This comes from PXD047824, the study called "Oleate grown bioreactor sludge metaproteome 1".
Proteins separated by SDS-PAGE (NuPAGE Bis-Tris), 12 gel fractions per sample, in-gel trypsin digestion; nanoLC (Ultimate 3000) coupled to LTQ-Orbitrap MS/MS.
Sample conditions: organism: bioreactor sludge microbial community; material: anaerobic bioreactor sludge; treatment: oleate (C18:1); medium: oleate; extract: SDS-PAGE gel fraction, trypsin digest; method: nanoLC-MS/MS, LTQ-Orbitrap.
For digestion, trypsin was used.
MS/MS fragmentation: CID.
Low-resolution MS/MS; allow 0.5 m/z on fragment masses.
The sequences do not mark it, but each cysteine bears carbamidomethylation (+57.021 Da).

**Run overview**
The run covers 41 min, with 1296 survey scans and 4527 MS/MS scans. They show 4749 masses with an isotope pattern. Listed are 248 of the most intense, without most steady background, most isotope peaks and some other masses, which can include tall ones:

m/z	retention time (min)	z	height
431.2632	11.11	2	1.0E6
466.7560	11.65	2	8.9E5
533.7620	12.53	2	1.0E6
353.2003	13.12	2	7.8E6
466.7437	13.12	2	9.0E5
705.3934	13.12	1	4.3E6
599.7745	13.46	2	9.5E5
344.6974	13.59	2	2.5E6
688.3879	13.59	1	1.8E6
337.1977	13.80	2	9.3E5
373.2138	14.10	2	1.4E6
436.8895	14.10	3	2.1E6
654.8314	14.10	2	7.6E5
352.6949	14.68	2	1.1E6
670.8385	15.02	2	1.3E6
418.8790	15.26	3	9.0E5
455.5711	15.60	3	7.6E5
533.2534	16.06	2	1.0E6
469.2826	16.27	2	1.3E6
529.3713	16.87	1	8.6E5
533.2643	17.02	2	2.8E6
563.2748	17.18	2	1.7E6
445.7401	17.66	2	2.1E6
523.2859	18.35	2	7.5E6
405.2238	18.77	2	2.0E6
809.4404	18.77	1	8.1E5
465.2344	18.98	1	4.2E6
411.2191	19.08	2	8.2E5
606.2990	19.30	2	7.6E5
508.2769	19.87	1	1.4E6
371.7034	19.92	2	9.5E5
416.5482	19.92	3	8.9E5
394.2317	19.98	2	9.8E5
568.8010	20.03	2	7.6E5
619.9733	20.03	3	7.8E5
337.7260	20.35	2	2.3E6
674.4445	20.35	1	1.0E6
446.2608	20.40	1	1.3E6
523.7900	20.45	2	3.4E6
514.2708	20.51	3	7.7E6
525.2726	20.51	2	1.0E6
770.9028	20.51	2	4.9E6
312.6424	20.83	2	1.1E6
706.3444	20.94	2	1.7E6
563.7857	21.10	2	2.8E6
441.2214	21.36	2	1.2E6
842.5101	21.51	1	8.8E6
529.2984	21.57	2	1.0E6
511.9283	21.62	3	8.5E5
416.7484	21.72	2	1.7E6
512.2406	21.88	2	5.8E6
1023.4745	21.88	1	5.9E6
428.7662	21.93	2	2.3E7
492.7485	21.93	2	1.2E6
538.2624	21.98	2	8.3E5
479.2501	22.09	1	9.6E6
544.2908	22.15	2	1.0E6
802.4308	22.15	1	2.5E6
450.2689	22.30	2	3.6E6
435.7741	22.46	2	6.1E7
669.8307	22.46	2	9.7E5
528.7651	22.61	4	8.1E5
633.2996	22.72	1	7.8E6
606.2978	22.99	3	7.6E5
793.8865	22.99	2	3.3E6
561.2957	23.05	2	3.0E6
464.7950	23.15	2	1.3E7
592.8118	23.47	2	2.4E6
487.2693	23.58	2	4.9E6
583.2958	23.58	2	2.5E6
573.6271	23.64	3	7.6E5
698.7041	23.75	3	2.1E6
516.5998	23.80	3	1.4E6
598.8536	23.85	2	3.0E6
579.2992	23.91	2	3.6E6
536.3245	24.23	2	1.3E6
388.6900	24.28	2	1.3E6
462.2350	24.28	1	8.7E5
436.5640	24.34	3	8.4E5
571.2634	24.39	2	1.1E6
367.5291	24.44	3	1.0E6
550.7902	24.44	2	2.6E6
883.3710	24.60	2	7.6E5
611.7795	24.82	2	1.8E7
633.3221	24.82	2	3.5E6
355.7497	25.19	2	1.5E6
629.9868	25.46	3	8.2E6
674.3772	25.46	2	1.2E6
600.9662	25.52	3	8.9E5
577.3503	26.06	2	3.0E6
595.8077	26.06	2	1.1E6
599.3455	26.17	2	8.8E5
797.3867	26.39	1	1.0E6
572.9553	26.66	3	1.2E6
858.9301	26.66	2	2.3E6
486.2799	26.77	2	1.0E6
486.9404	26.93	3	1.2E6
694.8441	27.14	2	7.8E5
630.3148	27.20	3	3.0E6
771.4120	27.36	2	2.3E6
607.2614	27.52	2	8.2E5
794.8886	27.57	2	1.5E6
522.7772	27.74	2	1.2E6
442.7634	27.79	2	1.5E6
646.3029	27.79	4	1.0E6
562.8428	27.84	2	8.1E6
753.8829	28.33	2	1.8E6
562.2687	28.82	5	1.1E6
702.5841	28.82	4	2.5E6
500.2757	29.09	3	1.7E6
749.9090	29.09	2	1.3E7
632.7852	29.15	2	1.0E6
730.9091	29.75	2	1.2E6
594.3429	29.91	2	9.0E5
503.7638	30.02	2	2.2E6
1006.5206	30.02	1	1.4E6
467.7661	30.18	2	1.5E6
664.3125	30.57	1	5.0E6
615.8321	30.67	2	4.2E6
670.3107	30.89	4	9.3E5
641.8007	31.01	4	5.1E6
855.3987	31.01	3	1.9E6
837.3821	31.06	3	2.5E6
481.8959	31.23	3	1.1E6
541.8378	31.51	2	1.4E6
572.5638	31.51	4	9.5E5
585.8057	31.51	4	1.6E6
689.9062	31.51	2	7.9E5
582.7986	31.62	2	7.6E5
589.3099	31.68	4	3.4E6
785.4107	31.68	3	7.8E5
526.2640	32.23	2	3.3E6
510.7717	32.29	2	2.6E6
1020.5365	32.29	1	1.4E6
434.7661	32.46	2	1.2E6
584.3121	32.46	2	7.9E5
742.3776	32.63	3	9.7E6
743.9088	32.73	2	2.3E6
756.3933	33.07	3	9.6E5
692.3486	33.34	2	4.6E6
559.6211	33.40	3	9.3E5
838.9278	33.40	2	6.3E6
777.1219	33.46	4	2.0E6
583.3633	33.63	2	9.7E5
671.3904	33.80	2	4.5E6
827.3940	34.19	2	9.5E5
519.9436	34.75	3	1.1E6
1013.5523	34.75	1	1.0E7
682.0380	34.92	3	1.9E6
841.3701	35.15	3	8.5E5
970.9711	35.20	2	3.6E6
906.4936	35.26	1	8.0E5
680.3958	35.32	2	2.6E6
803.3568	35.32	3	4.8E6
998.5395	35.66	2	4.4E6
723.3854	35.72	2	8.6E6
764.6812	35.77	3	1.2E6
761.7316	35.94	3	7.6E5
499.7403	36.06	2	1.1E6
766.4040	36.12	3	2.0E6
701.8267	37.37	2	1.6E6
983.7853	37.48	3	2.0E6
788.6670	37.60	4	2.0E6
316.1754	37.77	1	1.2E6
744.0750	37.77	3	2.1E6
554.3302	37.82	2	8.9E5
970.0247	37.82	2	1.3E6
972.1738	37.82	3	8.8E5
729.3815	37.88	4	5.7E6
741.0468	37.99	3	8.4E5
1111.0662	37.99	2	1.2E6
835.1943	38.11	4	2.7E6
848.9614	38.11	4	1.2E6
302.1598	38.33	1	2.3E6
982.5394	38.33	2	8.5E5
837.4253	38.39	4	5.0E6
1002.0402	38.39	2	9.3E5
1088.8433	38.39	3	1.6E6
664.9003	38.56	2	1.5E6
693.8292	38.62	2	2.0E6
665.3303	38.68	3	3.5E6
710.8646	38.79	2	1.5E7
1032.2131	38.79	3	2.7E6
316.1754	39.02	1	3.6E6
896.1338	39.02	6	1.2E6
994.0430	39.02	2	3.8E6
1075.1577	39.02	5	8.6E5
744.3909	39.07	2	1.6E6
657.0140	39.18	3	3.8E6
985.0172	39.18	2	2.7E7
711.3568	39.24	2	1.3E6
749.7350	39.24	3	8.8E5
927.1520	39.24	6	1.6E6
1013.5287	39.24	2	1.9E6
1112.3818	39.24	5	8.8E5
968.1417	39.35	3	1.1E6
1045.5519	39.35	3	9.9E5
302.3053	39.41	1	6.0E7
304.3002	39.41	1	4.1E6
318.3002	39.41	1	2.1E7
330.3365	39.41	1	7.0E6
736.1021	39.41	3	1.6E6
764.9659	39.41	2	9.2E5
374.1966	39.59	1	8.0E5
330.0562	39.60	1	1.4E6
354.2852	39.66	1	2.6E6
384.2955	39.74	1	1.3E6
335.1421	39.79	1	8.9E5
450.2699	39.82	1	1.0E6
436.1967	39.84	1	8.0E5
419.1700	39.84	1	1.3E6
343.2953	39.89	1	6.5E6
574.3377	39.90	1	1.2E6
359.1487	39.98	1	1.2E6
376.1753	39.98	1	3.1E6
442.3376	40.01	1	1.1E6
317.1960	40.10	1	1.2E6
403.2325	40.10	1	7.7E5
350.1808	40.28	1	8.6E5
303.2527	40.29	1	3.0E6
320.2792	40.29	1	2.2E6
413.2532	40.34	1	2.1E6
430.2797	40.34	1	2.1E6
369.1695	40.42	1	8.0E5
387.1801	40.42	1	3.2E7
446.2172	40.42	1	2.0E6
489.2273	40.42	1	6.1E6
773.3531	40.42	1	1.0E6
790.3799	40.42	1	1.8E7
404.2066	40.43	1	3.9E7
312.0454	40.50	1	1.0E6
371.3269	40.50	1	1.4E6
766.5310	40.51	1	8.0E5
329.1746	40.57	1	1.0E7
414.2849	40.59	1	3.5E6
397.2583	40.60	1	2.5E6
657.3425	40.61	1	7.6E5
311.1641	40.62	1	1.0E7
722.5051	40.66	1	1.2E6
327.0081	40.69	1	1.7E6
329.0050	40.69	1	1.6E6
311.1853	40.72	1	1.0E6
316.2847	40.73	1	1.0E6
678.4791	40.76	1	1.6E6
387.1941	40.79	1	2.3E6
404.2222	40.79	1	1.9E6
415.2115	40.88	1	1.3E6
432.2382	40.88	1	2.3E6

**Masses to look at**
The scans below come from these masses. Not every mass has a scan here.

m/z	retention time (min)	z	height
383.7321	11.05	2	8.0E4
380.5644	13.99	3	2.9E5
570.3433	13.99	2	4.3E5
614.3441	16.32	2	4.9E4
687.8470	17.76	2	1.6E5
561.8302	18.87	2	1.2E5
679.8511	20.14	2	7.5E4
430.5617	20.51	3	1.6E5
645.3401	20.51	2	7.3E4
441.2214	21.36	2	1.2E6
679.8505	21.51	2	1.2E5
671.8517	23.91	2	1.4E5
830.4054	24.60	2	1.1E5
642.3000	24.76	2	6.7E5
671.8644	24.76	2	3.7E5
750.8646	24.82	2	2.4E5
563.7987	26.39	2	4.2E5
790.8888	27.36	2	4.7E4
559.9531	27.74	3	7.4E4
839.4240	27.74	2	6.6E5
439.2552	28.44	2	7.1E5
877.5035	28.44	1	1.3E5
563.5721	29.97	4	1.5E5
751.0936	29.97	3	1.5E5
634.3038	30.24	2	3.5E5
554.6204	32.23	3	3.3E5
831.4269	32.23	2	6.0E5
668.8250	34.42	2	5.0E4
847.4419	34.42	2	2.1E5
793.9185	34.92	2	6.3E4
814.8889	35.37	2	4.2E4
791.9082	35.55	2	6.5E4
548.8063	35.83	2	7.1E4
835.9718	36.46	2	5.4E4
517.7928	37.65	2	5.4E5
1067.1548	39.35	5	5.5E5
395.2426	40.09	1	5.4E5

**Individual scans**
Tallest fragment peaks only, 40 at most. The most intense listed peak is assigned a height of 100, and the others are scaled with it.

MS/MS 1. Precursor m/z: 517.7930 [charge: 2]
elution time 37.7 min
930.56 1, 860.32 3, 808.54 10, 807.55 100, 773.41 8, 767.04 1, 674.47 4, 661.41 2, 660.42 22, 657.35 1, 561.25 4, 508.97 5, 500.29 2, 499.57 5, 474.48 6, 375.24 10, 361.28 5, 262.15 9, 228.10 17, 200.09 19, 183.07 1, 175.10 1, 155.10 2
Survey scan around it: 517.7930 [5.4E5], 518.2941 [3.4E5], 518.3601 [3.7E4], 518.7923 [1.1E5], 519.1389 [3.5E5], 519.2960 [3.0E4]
Peaks accounted for: {"y1 +R": 175.10, "y2 +S": 262.15, "y3 +V": 361.28, "y4 +I": 474.48, "y5 +W": 660.42, "y6 +F": 807.55, "b2 +NI": 228.10, "b3 +F": 375.24, "b4 +W": 561.25, "b5 +I": 674.47, "b6 +V": 773.41, "b7 +S": 860.32, "b5-NH3": 657.35, "a2": 200.09, "precursor-H2O++": 508.97, "y5 iso1": 661.41, "y6 iso1": 808.54}
Suggested sequence: NIFWIVSR (99%)

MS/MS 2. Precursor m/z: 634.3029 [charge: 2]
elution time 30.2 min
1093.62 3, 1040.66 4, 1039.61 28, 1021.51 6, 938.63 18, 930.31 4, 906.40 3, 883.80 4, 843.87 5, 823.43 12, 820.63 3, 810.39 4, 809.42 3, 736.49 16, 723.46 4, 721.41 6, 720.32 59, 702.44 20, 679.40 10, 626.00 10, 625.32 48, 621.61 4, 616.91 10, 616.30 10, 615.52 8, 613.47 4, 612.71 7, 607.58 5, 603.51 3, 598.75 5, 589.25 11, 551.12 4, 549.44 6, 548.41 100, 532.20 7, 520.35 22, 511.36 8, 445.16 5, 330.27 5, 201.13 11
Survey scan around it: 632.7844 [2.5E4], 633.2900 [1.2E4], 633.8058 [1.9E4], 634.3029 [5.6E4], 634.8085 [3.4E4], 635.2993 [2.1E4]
Peaks accounted for: {"y4": 548.41, "y5 +M": 679.40, "y6 +G": 736.49, "y7 +S": 823.43, "y8 +D": 938.63, "y9 +T": 1039.61, "y9++": 520.35, "b3 +DIT": 330.27, "b4 +D": 445.16, "b5 +S": 532.20, "b6 +G": 589.25, "b7 +M": 720.32, "b9 +PL": 930.31, "b10 +Y": 1093.62, "y9-H2O": 1021.51, "y9-H2O++": 511.36, "b7-H2O": 702.44, "a2": 201.13, "precursor-H2O++": 625.32, "y4 iso1": 549.44, "b7 iso1": 721.41, "y9 iso1": 1040.66}
Suggested sequence: DITDSGMPLYR (99%)

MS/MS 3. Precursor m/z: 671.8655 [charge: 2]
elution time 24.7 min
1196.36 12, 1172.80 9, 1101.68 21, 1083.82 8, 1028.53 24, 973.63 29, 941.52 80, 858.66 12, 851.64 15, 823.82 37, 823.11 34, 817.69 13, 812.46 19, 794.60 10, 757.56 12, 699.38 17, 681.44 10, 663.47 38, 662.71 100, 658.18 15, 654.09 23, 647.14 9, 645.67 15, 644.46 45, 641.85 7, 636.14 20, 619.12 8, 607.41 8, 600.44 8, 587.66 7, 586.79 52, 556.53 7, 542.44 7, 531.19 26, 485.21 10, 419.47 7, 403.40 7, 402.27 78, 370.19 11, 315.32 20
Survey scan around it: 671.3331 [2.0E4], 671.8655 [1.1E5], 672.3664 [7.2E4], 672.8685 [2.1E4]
Peaks accounted for: {"y3 +PAK": 315.32, "y4 +S": 402.27, "y5 +E": 531.19, "y6 +I": 644.46, "y7 +L": 757.56, "y8 +T": 858.66, "y9 +D": 973.63, "y11 +GA": 1101.68, "y12 +A": 1172.80, "y12++": 586.79, "b5": 370.19, "b6 +D": 485.21, "b8 +TL": 699.38, "b9 +I": 812.46, "b10 +E": 941.52, "b11 +S": 1028.53, "y11-H2O": 1083.82, "y11-H2O++": 542.44, "b8-H2O": 681.44, "b9-H2O": 794.60, "precursor-H2O++": 662.71, "y4 iso1": 403.40}
Suggested sequence: AVAGADTLIESPAK (99%)

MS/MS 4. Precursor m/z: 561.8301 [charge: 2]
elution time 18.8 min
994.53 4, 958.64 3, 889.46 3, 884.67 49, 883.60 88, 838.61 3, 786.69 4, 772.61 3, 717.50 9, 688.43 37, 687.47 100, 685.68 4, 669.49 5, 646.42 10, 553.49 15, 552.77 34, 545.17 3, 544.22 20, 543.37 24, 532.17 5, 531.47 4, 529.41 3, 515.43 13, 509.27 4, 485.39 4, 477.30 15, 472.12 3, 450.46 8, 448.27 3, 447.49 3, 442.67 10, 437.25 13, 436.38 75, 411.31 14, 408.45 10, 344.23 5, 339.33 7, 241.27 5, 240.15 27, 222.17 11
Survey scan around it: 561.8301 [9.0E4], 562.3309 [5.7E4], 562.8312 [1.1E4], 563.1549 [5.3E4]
Peaks accounted for: {"y5": 477.30, "y7 +PI": 687.47, "y7++": 344.23, "y9 +PV": 883.60, "y9++": 442.67, "b2 +(-17.03)-QK": 240.15, "b4 +PV": 436.38, "b6 +PI": 646.42, "b7 +A": 717.50, "b9 +TA": 889.46, "y7-H2O": 669.49, "b2-H2O": 222.17, "b5-H2O": 515.43, "b10-H2O": 958.64, "a4": 408.45, "precursor-H2O++": 552.77, "b4 iso1": 437.25, "y7 iso1": 688.43, "y9 iso1": 884.67}
Suggested sequence: (-17.03)-QKPVPIATASK (99%)

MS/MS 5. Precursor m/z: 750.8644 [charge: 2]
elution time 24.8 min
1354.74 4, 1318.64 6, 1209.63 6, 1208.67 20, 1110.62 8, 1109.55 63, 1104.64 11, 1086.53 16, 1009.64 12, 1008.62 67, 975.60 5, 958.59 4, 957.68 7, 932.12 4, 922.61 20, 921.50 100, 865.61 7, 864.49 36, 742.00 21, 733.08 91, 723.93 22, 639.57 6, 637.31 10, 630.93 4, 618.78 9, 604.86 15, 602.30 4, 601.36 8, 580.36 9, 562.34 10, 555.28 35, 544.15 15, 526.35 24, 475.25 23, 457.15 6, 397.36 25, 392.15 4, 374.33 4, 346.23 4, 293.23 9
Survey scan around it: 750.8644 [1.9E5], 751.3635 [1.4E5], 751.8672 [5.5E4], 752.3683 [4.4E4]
Peaks accounted for: {"y3 +SYK": 397.36, "y4 +E": 526.35, "y5 +L": 639.57, "y7 +PQ": 864.49, "y8 +G": 921.50, "y9 +S": 1008.62, "y10 +T": 1109.55, "y10++": 555.28, "y11 +V": 1208.67, "y11++": 604.86, "b2 +EY": 293.23, "b3 +V": 392.15, "b5 +TS": 580.36, "b6 +G": 637.31, "b9 +PQL": 975.60, "b10 +E": 1104.64, "b3-H2O": 374.33, "b4-H2O": 475.25, "b5-H2O": 562.34, "b9-H2O": 957.68, "b10-H2O": 1086.53, "precursor-H2O++": 742.00, "y7 iso1": 865.61, "y8 iso1": 922.61, "y9 iso1": 1009.64, "y10 iso1": 1110.62, "y11 iso1": 1209.63}
Suggested sequence: EYVTSGPQLESYK (99%)

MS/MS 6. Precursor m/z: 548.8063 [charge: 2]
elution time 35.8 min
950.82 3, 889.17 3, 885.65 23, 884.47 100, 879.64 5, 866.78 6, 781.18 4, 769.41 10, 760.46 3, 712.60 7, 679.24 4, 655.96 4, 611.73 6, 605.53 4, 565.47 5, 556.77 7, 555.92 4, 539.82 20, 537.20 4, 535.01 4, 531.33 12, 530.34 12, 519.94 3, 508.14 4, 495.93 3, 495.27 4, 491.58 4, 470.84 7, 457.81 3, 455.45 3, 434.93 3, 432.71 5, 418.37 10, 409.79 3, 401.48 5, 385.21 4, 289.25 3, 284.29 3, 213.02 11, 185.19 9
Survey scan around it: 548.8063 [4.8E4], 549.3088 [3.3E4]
Peaks accounted for: {"y4": 418.37, "y5 +F": 565.47, "y6 +F": 712.60, "y7 +G": 769.41, "y8 +D": 884.47, "b2 +VI": 213.02, "b4 +DG": 385.21, "b6 +FF": 679.24, "b8 +SL": 879.64, "a2": 185.19, "precursor-H2O++": 539.82, "y8 iso1": 885.65}
Suggested sequence: VIDGFFSLAK (99%)

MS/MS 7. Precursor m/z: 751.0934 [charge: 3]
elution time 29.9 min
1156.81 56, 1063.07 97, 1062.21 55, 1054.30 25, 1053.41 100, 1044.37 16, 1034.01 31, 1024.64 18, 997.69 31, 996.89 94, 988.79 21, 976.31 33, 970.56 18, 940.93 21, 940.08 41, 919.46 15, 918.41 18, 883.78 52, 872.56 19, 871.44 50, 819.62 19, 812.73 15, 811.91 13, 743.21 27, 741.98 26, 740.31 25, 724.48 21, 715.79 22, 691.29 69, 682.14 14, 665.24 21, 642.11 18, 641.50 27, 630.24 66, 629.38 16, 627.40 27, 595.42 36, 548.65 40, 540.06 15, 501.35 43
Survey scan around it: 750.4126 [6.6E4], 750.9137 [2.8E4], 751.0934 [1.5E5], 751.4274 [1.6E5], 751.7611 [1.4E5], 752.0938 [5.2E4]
Peaks accounted for: {"y7": 871.44, "y8 +V": 970.56, "y10 +GE": 1156.81, "y15++": 811.91, "y18++ +TVK": 976.31, "y19++ +D": 1034.01, "y20++ +G": 1062.21, "b5": 501.35, "b6 +K": 629.38, "b11++": 548.65, "b13++ +GE": 641.50, "b14++ +V": 691.29, "b16++ +QE": 819.62, "b17++ +Q": 883.78, "b18++ +L": 940.08, "b19++ +L": 996.89, "b20++ +I": 1053.41, "y19-H2O++": 1024.64, "b14-H2O++": 682.14, "y7 iso1": 872.56}
Suggested sequence: KGDTVKPGQAIGEVQEQLLIK (99%)

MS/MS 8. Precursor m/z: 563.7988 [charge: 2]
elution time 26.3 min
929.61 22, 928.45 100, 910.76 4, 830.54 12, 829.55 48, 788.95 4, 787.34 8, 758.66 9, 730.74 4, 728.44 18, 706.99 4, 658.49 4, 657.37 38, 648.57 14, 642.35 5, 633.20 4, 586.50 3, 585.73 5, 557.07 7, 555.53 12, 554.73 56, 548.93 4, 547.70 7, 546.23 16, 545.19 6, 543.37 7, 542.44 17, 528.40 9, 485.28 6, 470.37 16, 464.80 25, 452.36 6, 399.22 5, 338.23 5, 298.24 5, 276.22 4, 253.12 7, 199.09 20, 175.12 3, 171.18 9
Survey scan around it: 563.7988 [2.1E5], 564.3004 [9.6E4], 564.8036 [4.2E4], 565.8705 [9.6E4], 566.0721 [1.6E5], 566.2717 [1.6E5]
Peaks accounted for: {"y1 +R": 175.12, "y2 +Y": 338.23, "y3 +F": 485.28, "y4 +G": 542.44, "y5 +D": 657.37, "y6 +A": 728.44, "y7 +T": 829.55, "y8 +V": 928.45, "y8++": 464.80, "b2 +VV": 199.09, "b3 +V": 298.24, "b4 +T": 399.22, "b5 +A": 470.37, "b7 +DG": 642.35, "b5-H2O": 452.36, "a2": 171.18, "precursor-H2O++": 554.73, "y4 iso1": 543.37, "y5 iso1": 658.49, "y7 iso1": 830.54, "y8 iso1": 929.61}
Suggested sequence: VVVTADGFYR (99%)

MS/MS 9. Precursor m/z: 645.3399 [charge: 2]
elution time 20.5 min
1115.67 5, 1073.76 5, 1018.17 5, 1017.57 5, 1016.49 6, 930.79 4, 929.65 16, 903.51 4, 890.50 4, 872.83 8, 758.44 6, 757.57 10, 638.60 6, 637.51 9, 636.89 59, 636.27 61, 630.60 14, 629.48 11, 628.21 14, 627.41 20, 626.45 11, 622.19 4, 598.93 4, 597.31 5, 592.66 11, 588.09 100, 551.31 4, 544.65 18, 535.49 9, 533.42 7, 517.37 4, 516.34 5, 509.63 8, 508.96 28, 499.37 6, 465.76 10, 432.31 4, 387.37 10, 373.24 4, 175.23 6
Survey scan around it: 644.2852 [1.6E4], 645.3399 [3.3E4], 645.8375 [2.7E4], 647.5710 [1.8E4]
Peaks accounted for: {"y3 +LVR": 387.37, "y4 +E": 516.34, "y5 +I": 629.48, "y6 +K": 757.57, "y8 +GD": 929.65, "y8++": 465.76, "y10++ +AS": 544.65, "y11++ +S": 588.09, "b6": 533.42, "b9 +KIE": 903.51, "b10 +L": 1016.49, "b11 +V": 1115.67, "y4-NH3": 499.37, "y10-H2O++": 535.49, "y9++ or b10++": 508.96, "precursor-H2O++": 636.27, "y6 iso1": 758.44, "y8 iso1": 930.79, "b10 iso1": 1017.57}
Suggested sequence: DSASGDKIELVR (99%)

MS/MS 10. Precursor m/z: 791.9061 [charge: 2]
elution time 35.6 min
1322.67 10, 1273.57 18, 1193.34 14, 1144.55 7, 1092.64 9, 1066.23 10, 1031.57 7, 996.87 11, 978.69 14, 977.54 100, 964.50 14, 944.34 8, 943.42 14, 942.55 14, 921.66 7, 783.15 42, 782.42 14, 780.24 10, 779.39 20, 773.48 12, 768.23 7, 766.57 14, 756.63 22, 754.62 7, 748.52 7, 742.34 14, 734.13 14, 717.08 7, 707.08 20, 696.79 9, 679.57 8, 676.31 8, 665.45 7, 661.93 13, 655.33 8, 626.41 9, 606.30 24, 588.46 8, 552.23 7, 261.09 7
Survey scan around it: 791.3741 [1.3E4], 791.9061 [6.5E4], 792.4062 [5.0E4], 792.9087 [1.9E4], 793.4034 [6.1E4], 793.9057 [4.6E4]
Peaks accounted for: {"y4": 552.23, "y5 +L": 665.45, "y9": 977.54, "y10 +D": 1092.64, "y12 +ET": 1322.67, "y12++": 661.93, "b2 +LF": 261.09, "b5 +ETD": 606.30, "b10": 1031.57, "b11 +L": 1144.55, "b12 +E": 1273.57, "precursor-H2O++": 783.15, "y9 iso1": 978.69}
Suggested sequence: LFETDPSGALLEYK (99%)

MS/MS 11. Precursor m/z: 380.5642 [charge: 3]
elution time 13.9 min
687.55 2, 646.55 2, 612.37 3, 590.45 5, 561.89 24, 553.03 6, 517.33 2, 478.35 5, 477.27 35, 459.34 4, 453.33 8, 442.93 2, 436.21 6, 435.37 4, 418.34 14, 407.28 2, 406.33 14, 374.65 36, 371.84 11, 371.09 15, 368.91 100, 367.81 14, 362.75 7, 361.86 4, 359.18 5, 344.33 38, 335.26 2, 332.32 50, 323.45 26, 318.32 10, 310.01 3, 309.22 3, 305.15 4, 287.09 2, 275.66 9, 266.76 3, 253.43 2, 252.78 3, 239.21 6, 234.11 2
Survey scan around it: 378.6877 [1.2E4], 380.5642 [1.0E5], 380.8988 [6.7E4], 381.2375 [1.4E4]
Relative to scan 4, the neutral mass is about 17.03 Da heavier. The peaks in common include that scan's y5, y7 and y7++. Moved by the same mass: that scan's b4 to 453.33.
Peaks accounted for: {"y2 +SK": 234.11, "y3 +A": 305.15, "y4 +T": 406.33, "y5 +A": 477.27, "y6 +I": 590.45, "y7 +P": 687.55, "y7++": 344.33, "b4": 453.33, "b5++ +P": 275.66, "b6++ +I": 332.32, "b7++ +A": 367.81, "b8++ +T": 418.34, "b4-H2O": 435.37, "b6-H2O++": 323.45, "precursor-H2O+++": 374.65, "y4 iso1": 407.28, "y5 iso1": 478.35}
Suggested sequence: QKPVPIATASK (99%)

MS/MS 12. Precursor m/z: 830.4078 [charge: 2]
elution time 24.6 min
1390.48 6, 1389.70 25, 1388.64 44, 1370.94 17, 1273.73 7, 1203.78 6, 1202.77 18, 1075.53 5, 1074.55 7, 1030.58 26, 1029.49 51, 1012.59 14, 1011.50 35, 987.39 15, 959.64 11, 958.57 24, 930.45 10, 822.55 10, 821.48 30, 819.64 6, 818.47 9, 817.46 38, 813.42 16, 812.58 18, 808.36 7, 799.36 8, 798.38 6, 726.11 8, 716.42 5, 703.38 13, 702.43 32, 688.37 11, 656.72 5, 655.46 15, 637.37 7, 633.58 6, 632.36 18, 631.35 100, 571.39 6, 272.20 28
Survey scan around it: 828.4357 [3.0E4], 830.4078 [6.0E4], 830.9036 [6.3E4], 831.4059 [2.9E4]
Peaks accounted for: {"y2 +PR": 272.20, "y5 +PM(+15.99)D": 631.35, "y6 +A": 702.43, "y7 +D": 817.46, "y8 +L": 930.45, "y9 +G": 987.39, "y10 +S": 1074.55, "y12 +GA": 1202.77, "y13++ +A": 637.37, "b11": 958.57, "b12 +A": 1029.49, "b15 +PM(+15.99)D": 1388.64, "y7-H2O": 799.36, "b8-H2O": 655.46, "b12-H2O": 1011.50, "precursor-H2O++": 821.48, "y5 iso1": 632.36, "y6 iso1": 703.38, "y7 iso1": 818.47, "b11 iso1": 959.64, "b12-H2O iso1": 1012.59, "b12 iso1": 1030.58, "y10 iso1": 1075.53, "y12 iso1": 1203.78, "b15 iso1": 1389.70}
Suggested sequence: VSVTAGASGLDAPM(+15.99)DPR (98%)

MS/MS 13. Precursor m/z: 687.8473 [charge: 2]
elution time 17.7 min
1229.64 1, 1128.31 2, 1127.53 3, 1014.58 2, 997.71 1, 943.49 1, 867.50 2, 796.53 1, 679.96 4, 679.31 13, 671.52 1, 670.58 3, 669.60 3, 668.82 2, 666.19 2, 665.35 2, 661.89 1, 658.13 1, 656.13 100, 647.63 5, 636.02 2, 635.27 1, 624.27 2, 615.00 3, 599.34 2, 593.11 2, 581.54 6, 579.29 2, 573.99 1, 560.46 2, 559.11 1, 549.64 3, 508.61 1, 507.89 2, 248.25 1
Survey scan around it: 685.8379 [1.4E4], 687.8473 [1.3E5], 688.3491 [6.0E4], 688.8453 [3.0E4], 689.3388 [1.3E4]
Peaks accounted for: {"y10++": 581.54, "b8": 867.50, "b10 +M(+15.99)I": 1127.53, "b11++ +T": 615.00, "b6-H2O": 665.35}
Suggested sequence: NVM(+15.99)ANHLAM(+15.99)ITK (99%)

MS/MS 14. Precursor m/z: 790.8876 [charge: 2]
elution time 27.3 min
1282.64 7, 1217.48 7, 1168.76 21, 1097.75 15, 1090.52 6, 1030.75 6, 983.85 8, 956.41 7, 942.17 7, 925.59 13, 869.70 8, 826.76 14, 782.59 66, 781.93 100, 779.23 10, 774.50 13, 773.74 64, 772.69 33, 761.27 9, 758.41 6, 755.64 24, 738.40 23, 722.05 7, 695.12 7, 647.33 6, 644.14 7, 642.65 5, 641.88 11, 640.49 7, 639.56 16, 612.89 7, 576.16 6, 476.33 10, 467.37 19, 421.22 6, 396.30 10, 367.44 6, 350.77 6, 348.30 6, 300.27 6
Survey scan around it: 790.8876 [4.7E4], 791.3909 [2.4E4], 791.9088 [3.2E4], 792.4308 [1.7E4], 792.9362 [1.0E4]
Peaks accounted for: {"y4": 476.33, "y5 +Y": 639.56, "y6 +V": 738.40, "y7 +M": 869.70, "y8 +N": 983.85, "y9 +N": 1097.75, "y10 +A": 1168.76, "y11 +N": 1282.64, "y11++": 641.88, "b4-NH3": 396.30, "b5-NH3": 467.37, "b9-NH3": 925.59, "precursor-H2O++": 781.93, "y5 iso1": 640.49}
Suggested sequence: QGLNANNMVYETVK (99%)

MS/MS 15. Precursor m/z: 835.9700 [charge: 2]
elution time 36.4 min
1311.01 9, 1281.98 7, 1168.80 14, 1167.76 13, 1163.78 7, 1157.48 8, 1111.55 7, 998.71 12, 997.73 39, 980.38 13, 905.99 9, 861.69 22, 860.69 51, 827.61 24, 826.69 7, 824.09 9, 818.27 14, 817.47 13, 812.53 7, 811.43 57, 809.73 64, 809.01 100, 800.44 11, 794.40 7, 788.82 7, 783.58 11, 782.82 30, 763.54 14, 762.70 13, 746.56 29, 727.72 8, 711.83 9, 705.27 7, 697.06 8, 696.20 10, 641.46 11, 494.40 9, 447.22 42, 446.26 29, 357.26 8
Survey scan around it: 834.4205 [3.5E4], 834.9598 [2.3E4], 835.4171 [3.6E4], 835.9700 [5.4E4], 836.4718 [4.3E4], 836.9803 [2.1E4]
Peaks accounted for: {"y6": 763.54, "y7 +P": 860.69, "y8 +H": 997.73, "y10 +GL": 1167.76, "y12++ +QI": 705.27, "b7": 811.43, "y6-NH3": 746.56, "y12-H2O++": 696.20, "b7-NH3": 794.40, "b7 iso1": 812.53, "y7 iso1": 861.69, "y8 iso1": 998.71}
Suggested sequence: VYQIGLHPLTNFLR (85%)

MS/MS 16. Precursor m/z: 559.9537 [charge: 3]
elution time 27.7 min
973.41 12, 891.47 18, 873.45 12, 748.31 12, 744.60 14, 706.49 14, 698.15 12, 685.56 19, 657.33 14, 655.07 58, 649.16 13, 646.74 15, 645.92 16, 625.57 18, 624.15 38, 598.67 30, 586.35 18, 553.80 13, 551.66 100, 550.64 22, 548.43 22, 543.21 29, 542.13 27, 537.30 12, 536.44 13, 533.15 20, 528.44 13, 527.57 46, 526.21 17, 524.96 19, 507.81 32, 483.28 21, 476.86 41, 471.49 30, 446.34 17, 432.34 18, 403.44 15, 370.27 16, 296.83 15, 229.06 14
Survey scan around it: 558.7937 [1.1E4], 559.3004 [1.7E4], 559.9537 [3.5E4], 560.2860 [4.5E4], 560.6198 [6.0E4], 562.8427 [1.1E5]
Peaks accounted for: {"y4": 432.34, "y5++ +C": 296.83, "y6 +N": 706.49, "y7++ +V": 403.44, "y8++ +M(+15.99)": 476.86, "y9++ +T": 527.57, "y11++ +AA": 598.67, "y12++ +L": 655.07, "b5": 370.27, "b6 +L": 483.28, "b8 +AA": 625.57, "b10 +TM(+15.99)": 873.45, "b13++ +VNC": 624.15, "b7-H2O": 536.44}
Suggested sequence: AAAGVLAATM(+15.99)VNCGSLR (99%)

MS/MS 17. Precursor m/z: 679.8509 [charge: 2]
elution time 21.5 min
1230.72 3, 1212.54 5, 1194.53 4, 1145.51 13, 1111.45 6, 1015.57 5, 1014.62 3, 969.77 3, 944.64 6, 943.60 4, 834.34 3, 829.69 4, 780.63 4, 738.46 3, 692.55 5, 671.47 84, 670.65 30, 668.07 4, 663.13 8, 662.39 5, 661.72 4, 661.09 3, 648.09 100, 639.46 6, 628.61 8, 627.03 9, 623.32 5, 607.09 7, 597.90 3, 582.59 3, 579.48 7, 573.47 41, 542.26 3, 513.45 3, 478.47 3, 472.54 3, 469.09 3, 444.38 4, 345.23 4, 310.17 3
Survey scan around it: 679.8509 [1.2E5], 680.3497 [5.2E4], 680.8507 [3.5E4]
Peaks accounted for: {"y5": 579.48, "y6 +L": 692.55, "y7 +H": 829.69, "y8 +N": 943.60, "y8++": 472.54, "y9 +A": 1014.62, "y10 +M": 1145.51, "y10++": 573.47, "b3 +NVM": 345.23, "b7": 780.63, "b10 +AM(+15.99)I": 1111.45, "b11 +T": 1212.54, "b5-NH3": 513.45, "b8-NH3": 834.34, "b11-H2O": 1194.53, "a6": 639.46, "precursor-H2O++": 670.65}
Suggested sequence: NVMANHLAM(+15.99)ITK (99%)

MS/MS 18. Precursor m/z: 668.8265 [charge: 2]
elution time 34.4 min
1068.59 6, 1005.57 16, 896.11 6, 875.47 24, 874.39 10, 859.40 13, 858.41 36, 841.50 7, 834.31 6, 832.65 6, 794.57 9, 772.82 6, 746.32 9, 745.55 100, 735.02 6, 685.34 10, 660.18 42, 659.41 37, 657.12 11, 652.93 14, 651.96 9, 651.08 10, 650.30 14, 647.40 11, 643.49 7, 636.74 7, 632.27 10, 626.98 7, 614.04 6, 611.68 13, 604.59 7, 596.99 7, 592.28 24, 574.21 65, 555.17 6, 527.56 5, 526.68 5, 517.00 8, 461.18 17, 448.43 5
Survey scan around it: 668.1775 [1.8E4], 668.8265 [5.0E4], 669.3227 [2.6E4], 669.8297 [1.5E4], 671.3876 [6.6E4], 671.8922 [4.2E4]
Peaks accounted for: {"y7": 745.55, "y8 +I": 858.41, "y9 +F": 1005.57, "b5": 592.28, "b5-H2O": 574.21, "b4-H2O or y4-NH3": 461.18, "precursor-H2O++": 660.18}
Suggested sequence: EMAFIPGLDSEK (99%)

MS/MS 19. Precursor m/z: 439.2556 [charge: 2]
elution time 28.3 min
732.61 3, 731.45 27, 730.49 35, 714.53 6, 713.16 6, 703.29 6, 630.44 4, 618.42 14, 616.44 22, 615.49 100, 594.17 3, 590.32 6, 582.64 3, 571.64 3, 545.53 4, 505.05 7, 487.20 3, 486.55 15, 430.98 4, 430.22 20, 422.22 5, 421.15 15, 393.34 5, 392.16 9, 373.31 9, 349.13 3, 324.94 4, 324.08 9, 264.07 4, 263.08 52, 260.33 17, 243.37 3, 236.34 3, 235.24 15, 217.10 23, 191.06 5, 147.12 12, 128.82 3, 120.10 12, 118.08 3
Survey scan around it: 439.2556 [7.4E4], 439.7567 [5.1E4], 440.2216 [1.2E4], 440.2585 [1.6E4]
Peaks accounted for: {"y1 +K": 147.12, "y2 +L": 260.33, "y3 +I": 373.31, "y4 +I": 486.55, "y5 +E": 615.49, "y6 +D": 730.49, "b2 +FD": 263.08, "b3 +E": 392.16, "b5 +II": 618.42, "b6 +L": 731.45, "b4-H2O": 487.20, "a2": 235.24, "a5": 590.32, "precursor-H2O++": 430.22, "y5 iso1": 616.44, "b6 iso1": 732.61}
Suggested sequence: FDEIILK (99%)

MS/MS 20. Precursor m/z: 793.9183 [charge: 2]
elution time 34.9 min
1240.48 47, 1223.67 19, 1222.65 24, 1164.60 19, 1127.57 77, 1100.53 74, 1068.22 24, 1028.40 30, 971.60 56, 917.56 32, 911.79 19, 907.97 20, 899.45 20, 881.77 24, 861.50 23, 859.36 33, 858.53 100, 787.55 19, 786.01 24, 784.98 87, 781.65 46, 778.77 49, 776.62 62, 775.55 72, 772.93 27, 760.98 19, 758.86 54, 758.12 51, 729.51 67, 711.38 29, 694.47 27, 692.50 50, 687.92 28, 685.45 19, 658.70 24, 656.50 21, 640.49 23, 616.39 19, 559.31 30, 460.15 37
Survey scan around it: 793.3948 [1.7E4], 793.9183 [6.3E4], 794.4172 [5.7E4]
Peaks accounted for: {"y4": 460.15, "y5 +V": 559.31, "y8 +GLE": 858.53, "y9 +L": 971.60, "y10 +E": 1100.53, "y14++": 758.86, "b6": 616.39, "b9 +LGL": 899.45, "b10 +E": 1028.40, "b11 +V": 1127.57, "b12 +L": 1240.48, "b7-H2O": 711.38, "b12-H2O": 1222.65, "precursor-H2O++": 784.98, "y8 iso1": 859.36, "b12-H2O iso1": 1223.67}
Suggested sequence: AESAQELGLEVLAEK (99%)

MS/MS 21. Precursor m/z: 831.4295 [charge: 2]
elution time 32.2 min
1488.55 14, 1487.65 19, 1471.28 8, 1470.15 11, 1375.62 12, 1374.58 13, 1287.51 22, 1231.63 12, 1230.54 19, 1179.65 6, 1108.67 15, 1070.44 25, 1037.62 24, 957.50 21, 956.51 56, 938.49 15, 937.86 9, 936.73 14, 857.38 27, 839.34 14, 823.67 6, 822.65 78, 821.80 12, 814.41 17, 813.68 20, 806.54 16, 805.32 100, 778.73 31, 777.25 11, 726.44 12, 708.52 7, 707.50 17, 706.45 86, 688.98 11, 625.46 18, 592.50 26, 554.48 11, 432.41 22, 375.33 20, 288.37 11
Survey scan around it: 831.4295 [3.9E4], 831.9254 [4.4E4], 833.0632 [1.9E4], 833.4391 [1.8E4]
Against scan 16, the neutral mass is about 15.99 Da lighter. Shared peaks include scan 16's b8, y4 and y6. Shifted by that mass: scan 16's b10 to 857.38.
Peaks accounted for: {"y2 +LR": 288.37, "y3 +S": 375.33, "y4 +G": 432.41, "y5 +C": 592.50, "y6 +N": 706.45, "y7 +V": 805.32, "y8 +M": 936.73, "y9 +T": 1037.62, "y10 +A": 1108.67, "y11 +A": 1179.65, "b7": 554.48, "b8 +A": 625.46, "b9 +T": 726.44, "b10 +M": 857.38, "b11 +V": 956.51, "b12 +N": 1070.44, "b13 +C": 1230.54, "b14 +G": 1287.51, "b15 +S": 1374.58, "b16 +L": 1487.65, "b11-H2O": 938.49, "precursor-H2O++": 822.65, "y6 iso1": 707.50, "y8 iso1": 937.86, "b11 iso1": 957.50, "b13 iso1": 1231.63, "b15 iso1": 1375.62, "b16 iso1": 1488.55}
Suggested sequence: AAAGVLAATMVNCGSLR (99%)

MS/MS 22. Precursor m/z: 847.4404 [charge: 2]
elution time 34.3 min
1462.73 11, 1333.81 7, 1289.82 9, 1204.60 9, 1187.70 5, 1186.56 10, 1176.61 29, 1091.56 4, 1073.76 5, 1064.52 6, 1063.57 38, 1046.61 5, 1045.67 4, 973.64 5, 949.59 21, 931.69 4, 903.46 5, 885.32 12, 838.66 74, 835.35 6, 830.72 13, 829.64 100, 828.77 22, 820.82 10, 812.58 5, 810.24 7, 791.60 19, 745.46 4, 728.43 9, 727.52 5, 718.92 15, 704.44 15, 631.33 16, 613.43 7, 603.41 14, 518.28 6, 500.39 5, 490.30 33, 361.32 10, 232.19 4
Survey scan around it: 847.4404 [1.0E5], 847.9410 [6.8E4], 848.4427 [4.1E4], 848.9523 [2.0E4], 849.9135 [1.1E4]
Peaks accounted for: {"y2 +GR": 232.19, "y3 +E": 361.32, "y4 +E": 490.30, "y5 +I": 603.41, "y6 +T": 704.44, "y7 +S": 791.60, "y9 +TG": 949.59, "y10 +N": 1063.57, "y11 +L": 1176.61, "y12 +L": 1289.82, "y13++ +F": 718.92, "b5": 518.28, "b6 +L": 631.33, "b7 +N": 745.46, "b9 +TG": 903.46, "b11 +ST": 1091.56, "b12 +I": 1204.60, "b13 +E": 1333.81, "b14 +E": 1462.73, "y9-H2O": 931.69, "y10-H2O": 1045.67, "y10-NH3": 1046.61, "b5-H2O": 500.39, "b6-H2O": 613.43, "b7-H2O": 727.52, "b7-NH3": 728.43, "b8-NH3": 829.64, "b10-NH3": 973.64, "b11-H2O": 1073.76, "b12-H2O": 1186.56, "precursor-H2O++": 838.66, "b8-NH3 iso1": 830.72, "y10 iso1": 1064.52}
Suggested sequence: TGVFLLNTGSTIEEGR (99%)

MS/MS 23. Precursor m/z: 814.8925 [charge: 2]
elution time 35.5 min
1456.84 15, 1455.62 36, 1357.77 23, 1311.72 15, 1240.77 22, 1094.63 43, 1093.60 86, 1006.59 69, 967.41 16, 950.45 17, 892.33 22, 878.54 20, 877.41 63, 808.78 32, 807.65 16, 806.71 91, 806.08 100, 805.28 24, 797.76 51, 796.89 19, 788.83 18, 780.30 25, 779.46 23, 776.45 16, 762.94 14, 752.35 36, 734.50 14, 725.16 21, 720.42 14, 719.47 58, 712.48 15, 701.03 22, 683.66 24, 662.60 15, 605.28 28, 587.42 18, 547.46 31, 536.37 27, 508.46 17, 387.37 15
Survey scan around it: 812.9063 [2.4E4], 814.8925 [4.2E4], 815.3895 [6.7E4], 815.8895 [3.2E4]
Peaks accounted for: {"y3 +LVR": 387.37, "y4 +C": 547.46, "y5 +D": 662.60, "y6 +G": 719.47, "y8 +AS": 877.41, "y9 +E": 1006.59, "y10 +S": 1093.60, "y11 +F": 1240.77, "y12 +A": 1311.72, "b5": 536.37, "b7 +SE": 752.35, "b10 +ASG": 967.41, "b6-H2O": 605.28, "b7-H2O": 734.50, "a5": 508.46, "precursor-H2O++": 806.08, "y6 iso1": 720.42, "y8 iso1": 878.54, "y10 iso1": 1094.63}
Suggested sequence: FGIAFSEASGDCLVR (99%)

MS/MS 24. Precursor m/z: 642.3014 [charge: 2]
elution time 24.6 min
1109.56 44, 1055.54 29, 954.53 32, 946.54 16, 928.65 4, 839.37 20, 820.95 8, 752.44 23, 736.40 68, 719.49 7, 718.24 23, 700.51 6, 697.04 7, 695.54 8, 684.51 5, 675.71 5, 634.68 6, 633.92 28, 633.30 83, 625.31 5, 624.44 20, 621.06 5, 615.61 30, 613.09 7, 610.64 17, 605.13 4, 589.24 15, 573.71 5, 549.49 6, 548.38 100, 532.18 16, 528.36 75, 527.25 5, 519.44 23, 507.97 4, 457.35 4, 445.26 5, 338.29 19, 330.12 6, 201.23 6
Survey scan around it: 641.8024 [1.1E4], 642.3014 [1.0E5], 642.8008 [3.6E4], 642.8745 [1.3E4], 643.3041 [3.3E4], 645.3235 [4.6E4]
Against scan 2, the neutral mass is about 16.00 Da heavier. Recurring here: that scan's b3, b4, b5, b6 and y4. Moved by the same mass: that scan's b7 to 736.40, b9 to 946.54, b10 to 1109.56, y5 to 695.54, y6 to 752.44.
Peaks accounted for: {"y2 +YR": 338.29, "y4 +PL": 548.38, "y5 +M(+15.99)": 695.54, "y6 +G": 752.44, "y7 +S": 839.37, "y8 +D": 954.53, "y9 +T": 1055.54, "y9++": 528.36, "b3 +DIT": 330.12, "b4 +D": 445.26, "b5 +S": 532.18, "b6 +G": 589.24, "b7 +M(+15.99)": 736.40, "b9 +PL": 946.54, "b10 +Y": 1109.56, "y9-H2O++": 519.44, "b7-H2O": 718.24, "b9-H2O": 928.65, "a2": 201.23, "precursor-H2O++": 633.30, "y4 iso1": 549.49}
Suggested sequence: DITDSGM(+15.99)PLYR (99%)

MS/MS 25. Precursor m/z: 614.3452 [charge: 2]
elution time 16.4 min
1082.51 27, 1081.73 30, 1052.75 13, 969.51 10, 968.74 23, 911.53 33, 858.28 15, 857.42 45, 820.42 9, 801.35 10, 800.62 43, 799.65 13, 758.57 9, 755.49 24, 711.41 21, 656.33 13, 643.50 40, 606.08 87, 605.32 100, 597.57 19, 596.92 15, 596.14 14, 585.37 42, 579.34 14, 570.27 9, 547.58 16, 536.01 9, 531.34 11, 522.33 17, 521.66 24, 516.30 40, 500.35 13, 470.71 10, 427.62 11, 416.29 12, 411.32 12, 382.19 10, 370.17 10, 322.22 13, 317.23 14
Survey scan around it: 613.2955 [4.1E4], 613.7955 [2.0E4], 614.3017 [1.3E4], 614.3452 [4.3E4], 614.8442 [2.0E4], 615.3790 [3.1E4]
Peaks accounted for: {"y3 +GLK": 317.23, "y4 +V": 416.29, "y7 +AVG": 643.50, "y7++": 322.22, "y8 +D": 758.57, "b5": 585.37, "b6 +A": 656.33, "b7 +V": 755.49, "b9 +GV": 911.53, "b11 +GL": 1081.73, "precursor-H2O++": 605.32}
Suggested sequence: RGQQDAVGVGLK (99%)

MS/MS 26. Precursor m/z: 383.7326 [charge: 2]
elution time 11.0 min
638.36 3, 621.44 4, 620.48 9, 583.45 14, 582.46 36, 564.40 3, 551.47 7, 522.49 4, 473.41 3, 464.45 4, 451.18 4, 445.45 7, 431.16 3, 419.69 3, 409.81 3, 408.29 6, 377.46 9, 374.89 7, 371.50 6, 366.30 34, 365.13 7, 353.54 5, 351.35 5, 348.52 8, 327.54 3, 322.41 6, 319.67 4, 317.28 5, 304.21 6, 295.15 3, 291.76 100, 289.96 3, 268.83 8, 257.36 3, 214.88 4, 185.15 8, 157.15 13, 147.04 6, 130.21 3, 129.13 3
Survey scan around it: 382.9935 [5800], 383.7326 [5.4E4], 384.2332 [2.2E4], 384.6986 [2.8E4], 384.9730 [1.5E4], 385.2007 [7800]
Peaks accounted for: {"y4": 445.45, "y5 +H": 582.46, "y5++": 291.76, "b2 +AI": 185.15, "b3 +H": 322.41, "b6 +NAL": 620.48, "y1-NH3": 130.21, "b3-H2O": 304.21, "a2": 157.15, "y5 iso1": 583.45, "b6 iso1": 621.44}
Suggested sequence: AIHNALK (65%)

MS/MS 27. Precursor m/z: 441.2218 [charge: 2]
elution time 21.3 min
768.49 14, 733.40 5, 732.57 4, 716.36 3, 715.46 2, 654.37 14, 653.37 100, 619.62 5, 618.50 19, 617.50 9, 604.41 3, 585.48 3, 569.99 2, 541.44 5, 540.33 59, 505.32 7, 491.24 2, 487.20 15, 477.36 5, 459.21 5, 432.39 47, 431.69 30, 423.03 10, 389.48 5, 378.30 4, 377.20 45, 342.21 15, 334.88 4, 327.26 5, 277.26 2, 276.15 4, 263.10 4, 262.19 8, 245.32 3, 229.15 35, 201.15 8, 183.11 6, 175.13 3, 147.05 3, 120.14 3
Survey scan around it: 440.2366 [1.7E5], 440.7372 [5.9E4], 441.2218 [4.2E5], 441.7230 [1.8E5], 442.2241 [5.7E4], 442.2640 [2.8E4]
Peaks accounted for: {"y1 +R": 175.13, "y3 +SD": 377.20, "y4 +Y": 540.33, "y5 +L": 653.37, "y5++": 327.26, "y6 +D": 768.49, "b2 +ID": 229.15, "b3 +L": 342.21, "b4 +Y": 505.32, "b4-H2O": 487.20, "a2": 201.15, "a4": 477.36, "precursor-H2O++": 432.39, "y3 iso1": 378.30, "y4 iso1": 541.44, "y5 iso1": 654.37}
Suggested sequence: IDLYSDR (80%); else IDIYSDR (15%)

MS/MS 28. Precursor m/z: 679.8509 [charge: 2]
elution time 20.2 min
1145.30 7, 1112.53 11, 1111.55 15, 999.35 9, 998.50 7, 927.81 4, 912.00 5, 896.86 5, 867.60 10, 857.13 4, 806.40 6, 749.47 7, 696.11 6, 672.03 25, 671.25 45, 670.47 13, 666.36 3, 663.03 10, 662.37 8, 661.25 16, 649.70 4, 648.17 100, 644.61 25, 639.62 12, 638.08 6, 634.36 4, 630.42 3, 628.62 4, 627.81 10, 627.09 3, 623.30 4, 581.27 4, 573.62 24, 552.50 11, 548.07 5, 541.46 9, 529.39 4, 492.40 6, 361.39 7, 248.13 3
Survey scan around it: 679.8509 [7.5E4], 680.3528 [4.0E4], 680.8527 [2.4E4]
Compared with scan 13, the neutral mass is about 15.99 Da lighter. The peaks in common include that scan's b8. Moved by the same mass, divided by the ion's charge: that scan's b10 to 1111.55, y10++ to 573.62.
Peaks accounted for: {"y2 +TK": 248.13, "y4 +MI": 492.40, "y10++": 573.62, "b8": 867.60, "b10 +MI": 1111.55, "b5-NH3": 529.39, "b6-NH3": 666.36, "precursor-H2O++": 671.25, "b10 iso1": 1112.53}
Suggested sequence: NVM(+15.99)ANHLAMITK (99%)

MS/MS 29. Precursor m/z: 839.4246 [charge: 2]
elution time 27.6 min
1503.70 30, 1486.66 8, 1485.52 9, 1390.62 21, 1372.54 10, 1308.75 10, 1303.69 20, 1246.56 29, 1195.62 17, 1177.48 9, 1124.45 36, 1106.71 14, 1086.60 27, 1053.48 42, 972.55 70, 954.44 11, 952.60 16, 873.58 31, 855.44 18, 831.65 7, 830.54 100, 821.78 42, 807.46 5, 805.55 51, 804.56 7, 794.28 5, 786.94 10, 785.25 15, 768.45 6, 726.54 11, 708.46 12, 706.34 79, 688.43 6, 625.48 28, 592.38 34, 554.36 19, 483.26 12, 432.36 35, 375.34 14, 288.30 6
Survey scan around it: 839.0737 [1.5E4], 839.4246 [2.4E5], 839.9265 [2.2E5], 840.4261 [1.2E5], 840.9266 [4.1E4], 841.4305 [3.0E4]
The same neutral mass as scan 16, in a different charge state and at about the same time. Recurring here: scan 16's b6, b8, b10, y4 and y6.
Peaks accounted for: {"y2 +LR": 288.30, "y3 +S": 375.34, "y4 +G": 432.36, "y5 +C": 592.38, "y6 +N": 706.34, "y7 +V": 805.55, "y8 +M(+15.99)": 952.60, "y9 +T": 1053.48, "y10 +A": 1124.45, "y11 +A": 1195.62, "y12 +L": 1308.75, "y15++ +AGV": 768.45, "b6": 483.26, "b7 +A": 554.36, "b8 +A": 625.48, "b9 +T": 726.54, "b10 +M(+15.99)": 873.58, "b11 +V": 972.55, "b12 +N": 1086.60, "b13 +C": 1246.56, "b14 +G": 1303.69, "b15 +S": 1390.62, "b16 +L": 1503.70, "y6-H2O": 688.43, "y11-H2O": 1177.48, "b9-H2O": 708.46, "b10-H2O": 855.44, "b11-H2O": 954.44, "b15-H2O": 1372.54, "precursor-H2O++": 830.54}
Suggested sequence: AAAGVLAATM(+15.99)VNCGSLR (99%)

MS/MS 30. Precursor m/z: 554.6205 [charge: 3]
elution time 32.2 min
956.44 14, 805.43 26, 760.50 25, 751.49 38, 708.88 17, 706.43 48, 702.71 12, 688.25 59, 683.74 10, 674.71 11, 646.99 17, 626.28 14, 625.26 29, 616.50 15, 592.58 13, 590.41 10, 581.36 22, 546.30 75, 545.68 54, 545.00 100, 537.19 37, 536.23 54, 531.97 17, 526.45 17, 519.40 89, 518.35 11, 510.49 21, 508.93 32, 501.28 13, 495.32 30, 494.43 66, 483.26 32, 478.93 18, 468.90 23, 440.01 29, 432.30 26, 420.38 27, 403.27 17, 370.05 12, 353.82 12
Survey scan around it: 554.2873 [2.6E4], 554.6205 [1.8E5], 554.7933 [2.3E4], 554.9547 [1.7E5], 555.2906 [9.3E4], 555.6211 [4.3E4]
The same neutral mass as scan 21, at another charge and at about the same time. The peaks in common include that scan's b8, b11, y4, y6 and y7.
Peaks accounted for: {"y4": 432.30, "y6 +NC": 706.43, "y6++": 353.82, "y7 +V": 805.43, "y7++": 403.27, "y8++ +M": 468.90, "y9++ +T": 519.40, "y11++ +AA": 590.41, "y12++ +L": 646.99, "y15++ +AGV": 760.50, "b5": 370.05, "b6 +L": 483.26, "b8 +AA": 625.26, "b11 +TMV": 956.44, "b11++": 478.93, "b15++": 688.25, "b10-H2O++": 420.38, "b8 iso1": 626.28}
Suggested sequence: AAAGVLAATMVNCGSLR (99%)

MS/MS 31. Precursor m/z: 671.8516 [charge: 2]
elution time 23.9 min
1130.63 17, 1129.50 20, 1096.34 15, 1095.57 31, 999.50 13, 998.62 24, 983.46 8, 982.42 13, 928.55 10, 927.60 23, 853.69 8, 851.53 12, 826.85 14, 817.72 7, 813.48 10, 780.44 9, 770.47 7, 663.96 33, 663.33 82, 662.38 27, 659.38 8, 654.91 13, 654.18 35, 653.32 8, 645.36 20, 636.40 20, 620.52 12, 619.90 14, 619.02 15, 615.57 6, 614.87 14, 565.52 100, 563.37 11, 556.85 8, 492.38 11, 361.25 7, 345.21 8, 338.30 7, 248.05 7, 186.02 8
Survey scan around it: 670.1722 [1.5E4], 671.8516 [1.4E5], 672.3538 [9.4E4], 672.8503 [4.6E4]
Against scan 17, this peptide measures about 16.00 Da lighter. Recurring here: scan 17's b3 and b7. Moved by the same mass: scan 17's b10 to 1095.57, y5 to 563.37, y7 to 813.48, y8 to 927.60, y9 to 998.62.
Peaks accounted for: {"y2 +TK": 248.05, "y3 +I": 361.25, "y4 +M": 492.38, "y5 +A": 563.37, "y7 +HL": 813.48, "y8 +N": 927.60, "y9 +A": 998.62, "y10 +M": 1129.50, "y10++": 565.52, "y11++ +V": 614.87, "b3 +NVM": 345.21, "b7": 780.44, "b8 +A": 851.53, "b9 +M": 982.42, "b10 +I": 1095.57, "y6-NH3": 659.38, "precursor-H2O++": 663.33, "y8 iso1": 928.55, "b9 iso1": 983.46, "y9 iso1": 999.50, "y10 iso1": 1130.63}
Suggested sequence: NVMANHLAMITK (99%)

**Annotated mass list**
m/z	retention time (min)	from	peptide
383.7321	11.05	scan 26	AIHNALK (uncertain)
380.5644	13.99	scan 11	QKPVPIATASK
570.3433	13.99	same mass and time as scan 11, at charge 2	QKPVPIATASK
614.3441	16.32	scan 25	RGQQDAVGVGLK
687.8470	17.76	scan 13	NVM(+15.99)ANHLAM(+15.99)ITK
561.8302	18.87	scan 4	(-17.03)-QKPVPIATASK
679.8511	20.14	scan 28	NVM(+15.99)ANHLAMITK
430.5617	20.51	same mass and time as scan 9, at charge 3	DSASGDKIELVR
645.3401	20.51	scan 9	DSASGDKIELVR
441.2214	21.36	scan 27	IDLYSDR (I or L uncertain)
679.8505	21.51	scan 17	NVMANHLAM(+15.99)ITK
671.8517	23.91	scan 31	NVMANHLAMITK
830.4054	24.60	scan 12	VSVTAGASGLDAPM(+15.99)DPR
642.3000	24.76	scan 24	DITDSGM(+15.99)PLYR
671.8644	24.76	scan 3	AVAGADTLIESPAK
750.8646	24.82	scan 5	EYVTSGPQLESYK
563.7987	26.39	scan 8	VVVTADGFYR
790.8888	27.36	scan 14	QGLNANNMVYETVK
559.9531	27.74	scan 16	AAAGVLAATM(+15.99)VNCGSLR
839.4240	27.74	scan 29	AAAGVLAATM(+15.99)VNCGSLR
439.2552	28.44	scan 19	FDEIILK
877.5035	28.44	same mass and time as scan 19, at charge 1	FDEIILK
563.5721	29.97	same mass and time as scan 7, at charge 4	KGDTVKPGQAIGEVQEQLLIK
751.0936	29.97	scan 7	KGDTVKPGQAIGEVQEQLLIK
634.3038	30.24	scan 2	DITDSGMPLYR
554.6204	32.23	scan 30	AAAGVLAATMVNCGSLR
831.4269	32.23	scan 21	AAAGVLAATMVNCGSLR
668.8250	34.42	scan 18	EMAFIPGLDSEK
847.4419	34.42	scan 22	TGVFLLNTGSTIEEGR
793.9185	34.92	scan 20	AESAQELGLEVLAEK
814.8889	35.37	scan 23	FGIAFSEASGDCLVR
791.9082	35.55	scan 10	LFETDPSGALLEYK
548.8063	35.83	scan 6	VIDGFFSLAK
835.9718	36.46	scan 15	VYQIGLHPLTNFLR
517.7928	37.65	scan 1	NIFWIVSR
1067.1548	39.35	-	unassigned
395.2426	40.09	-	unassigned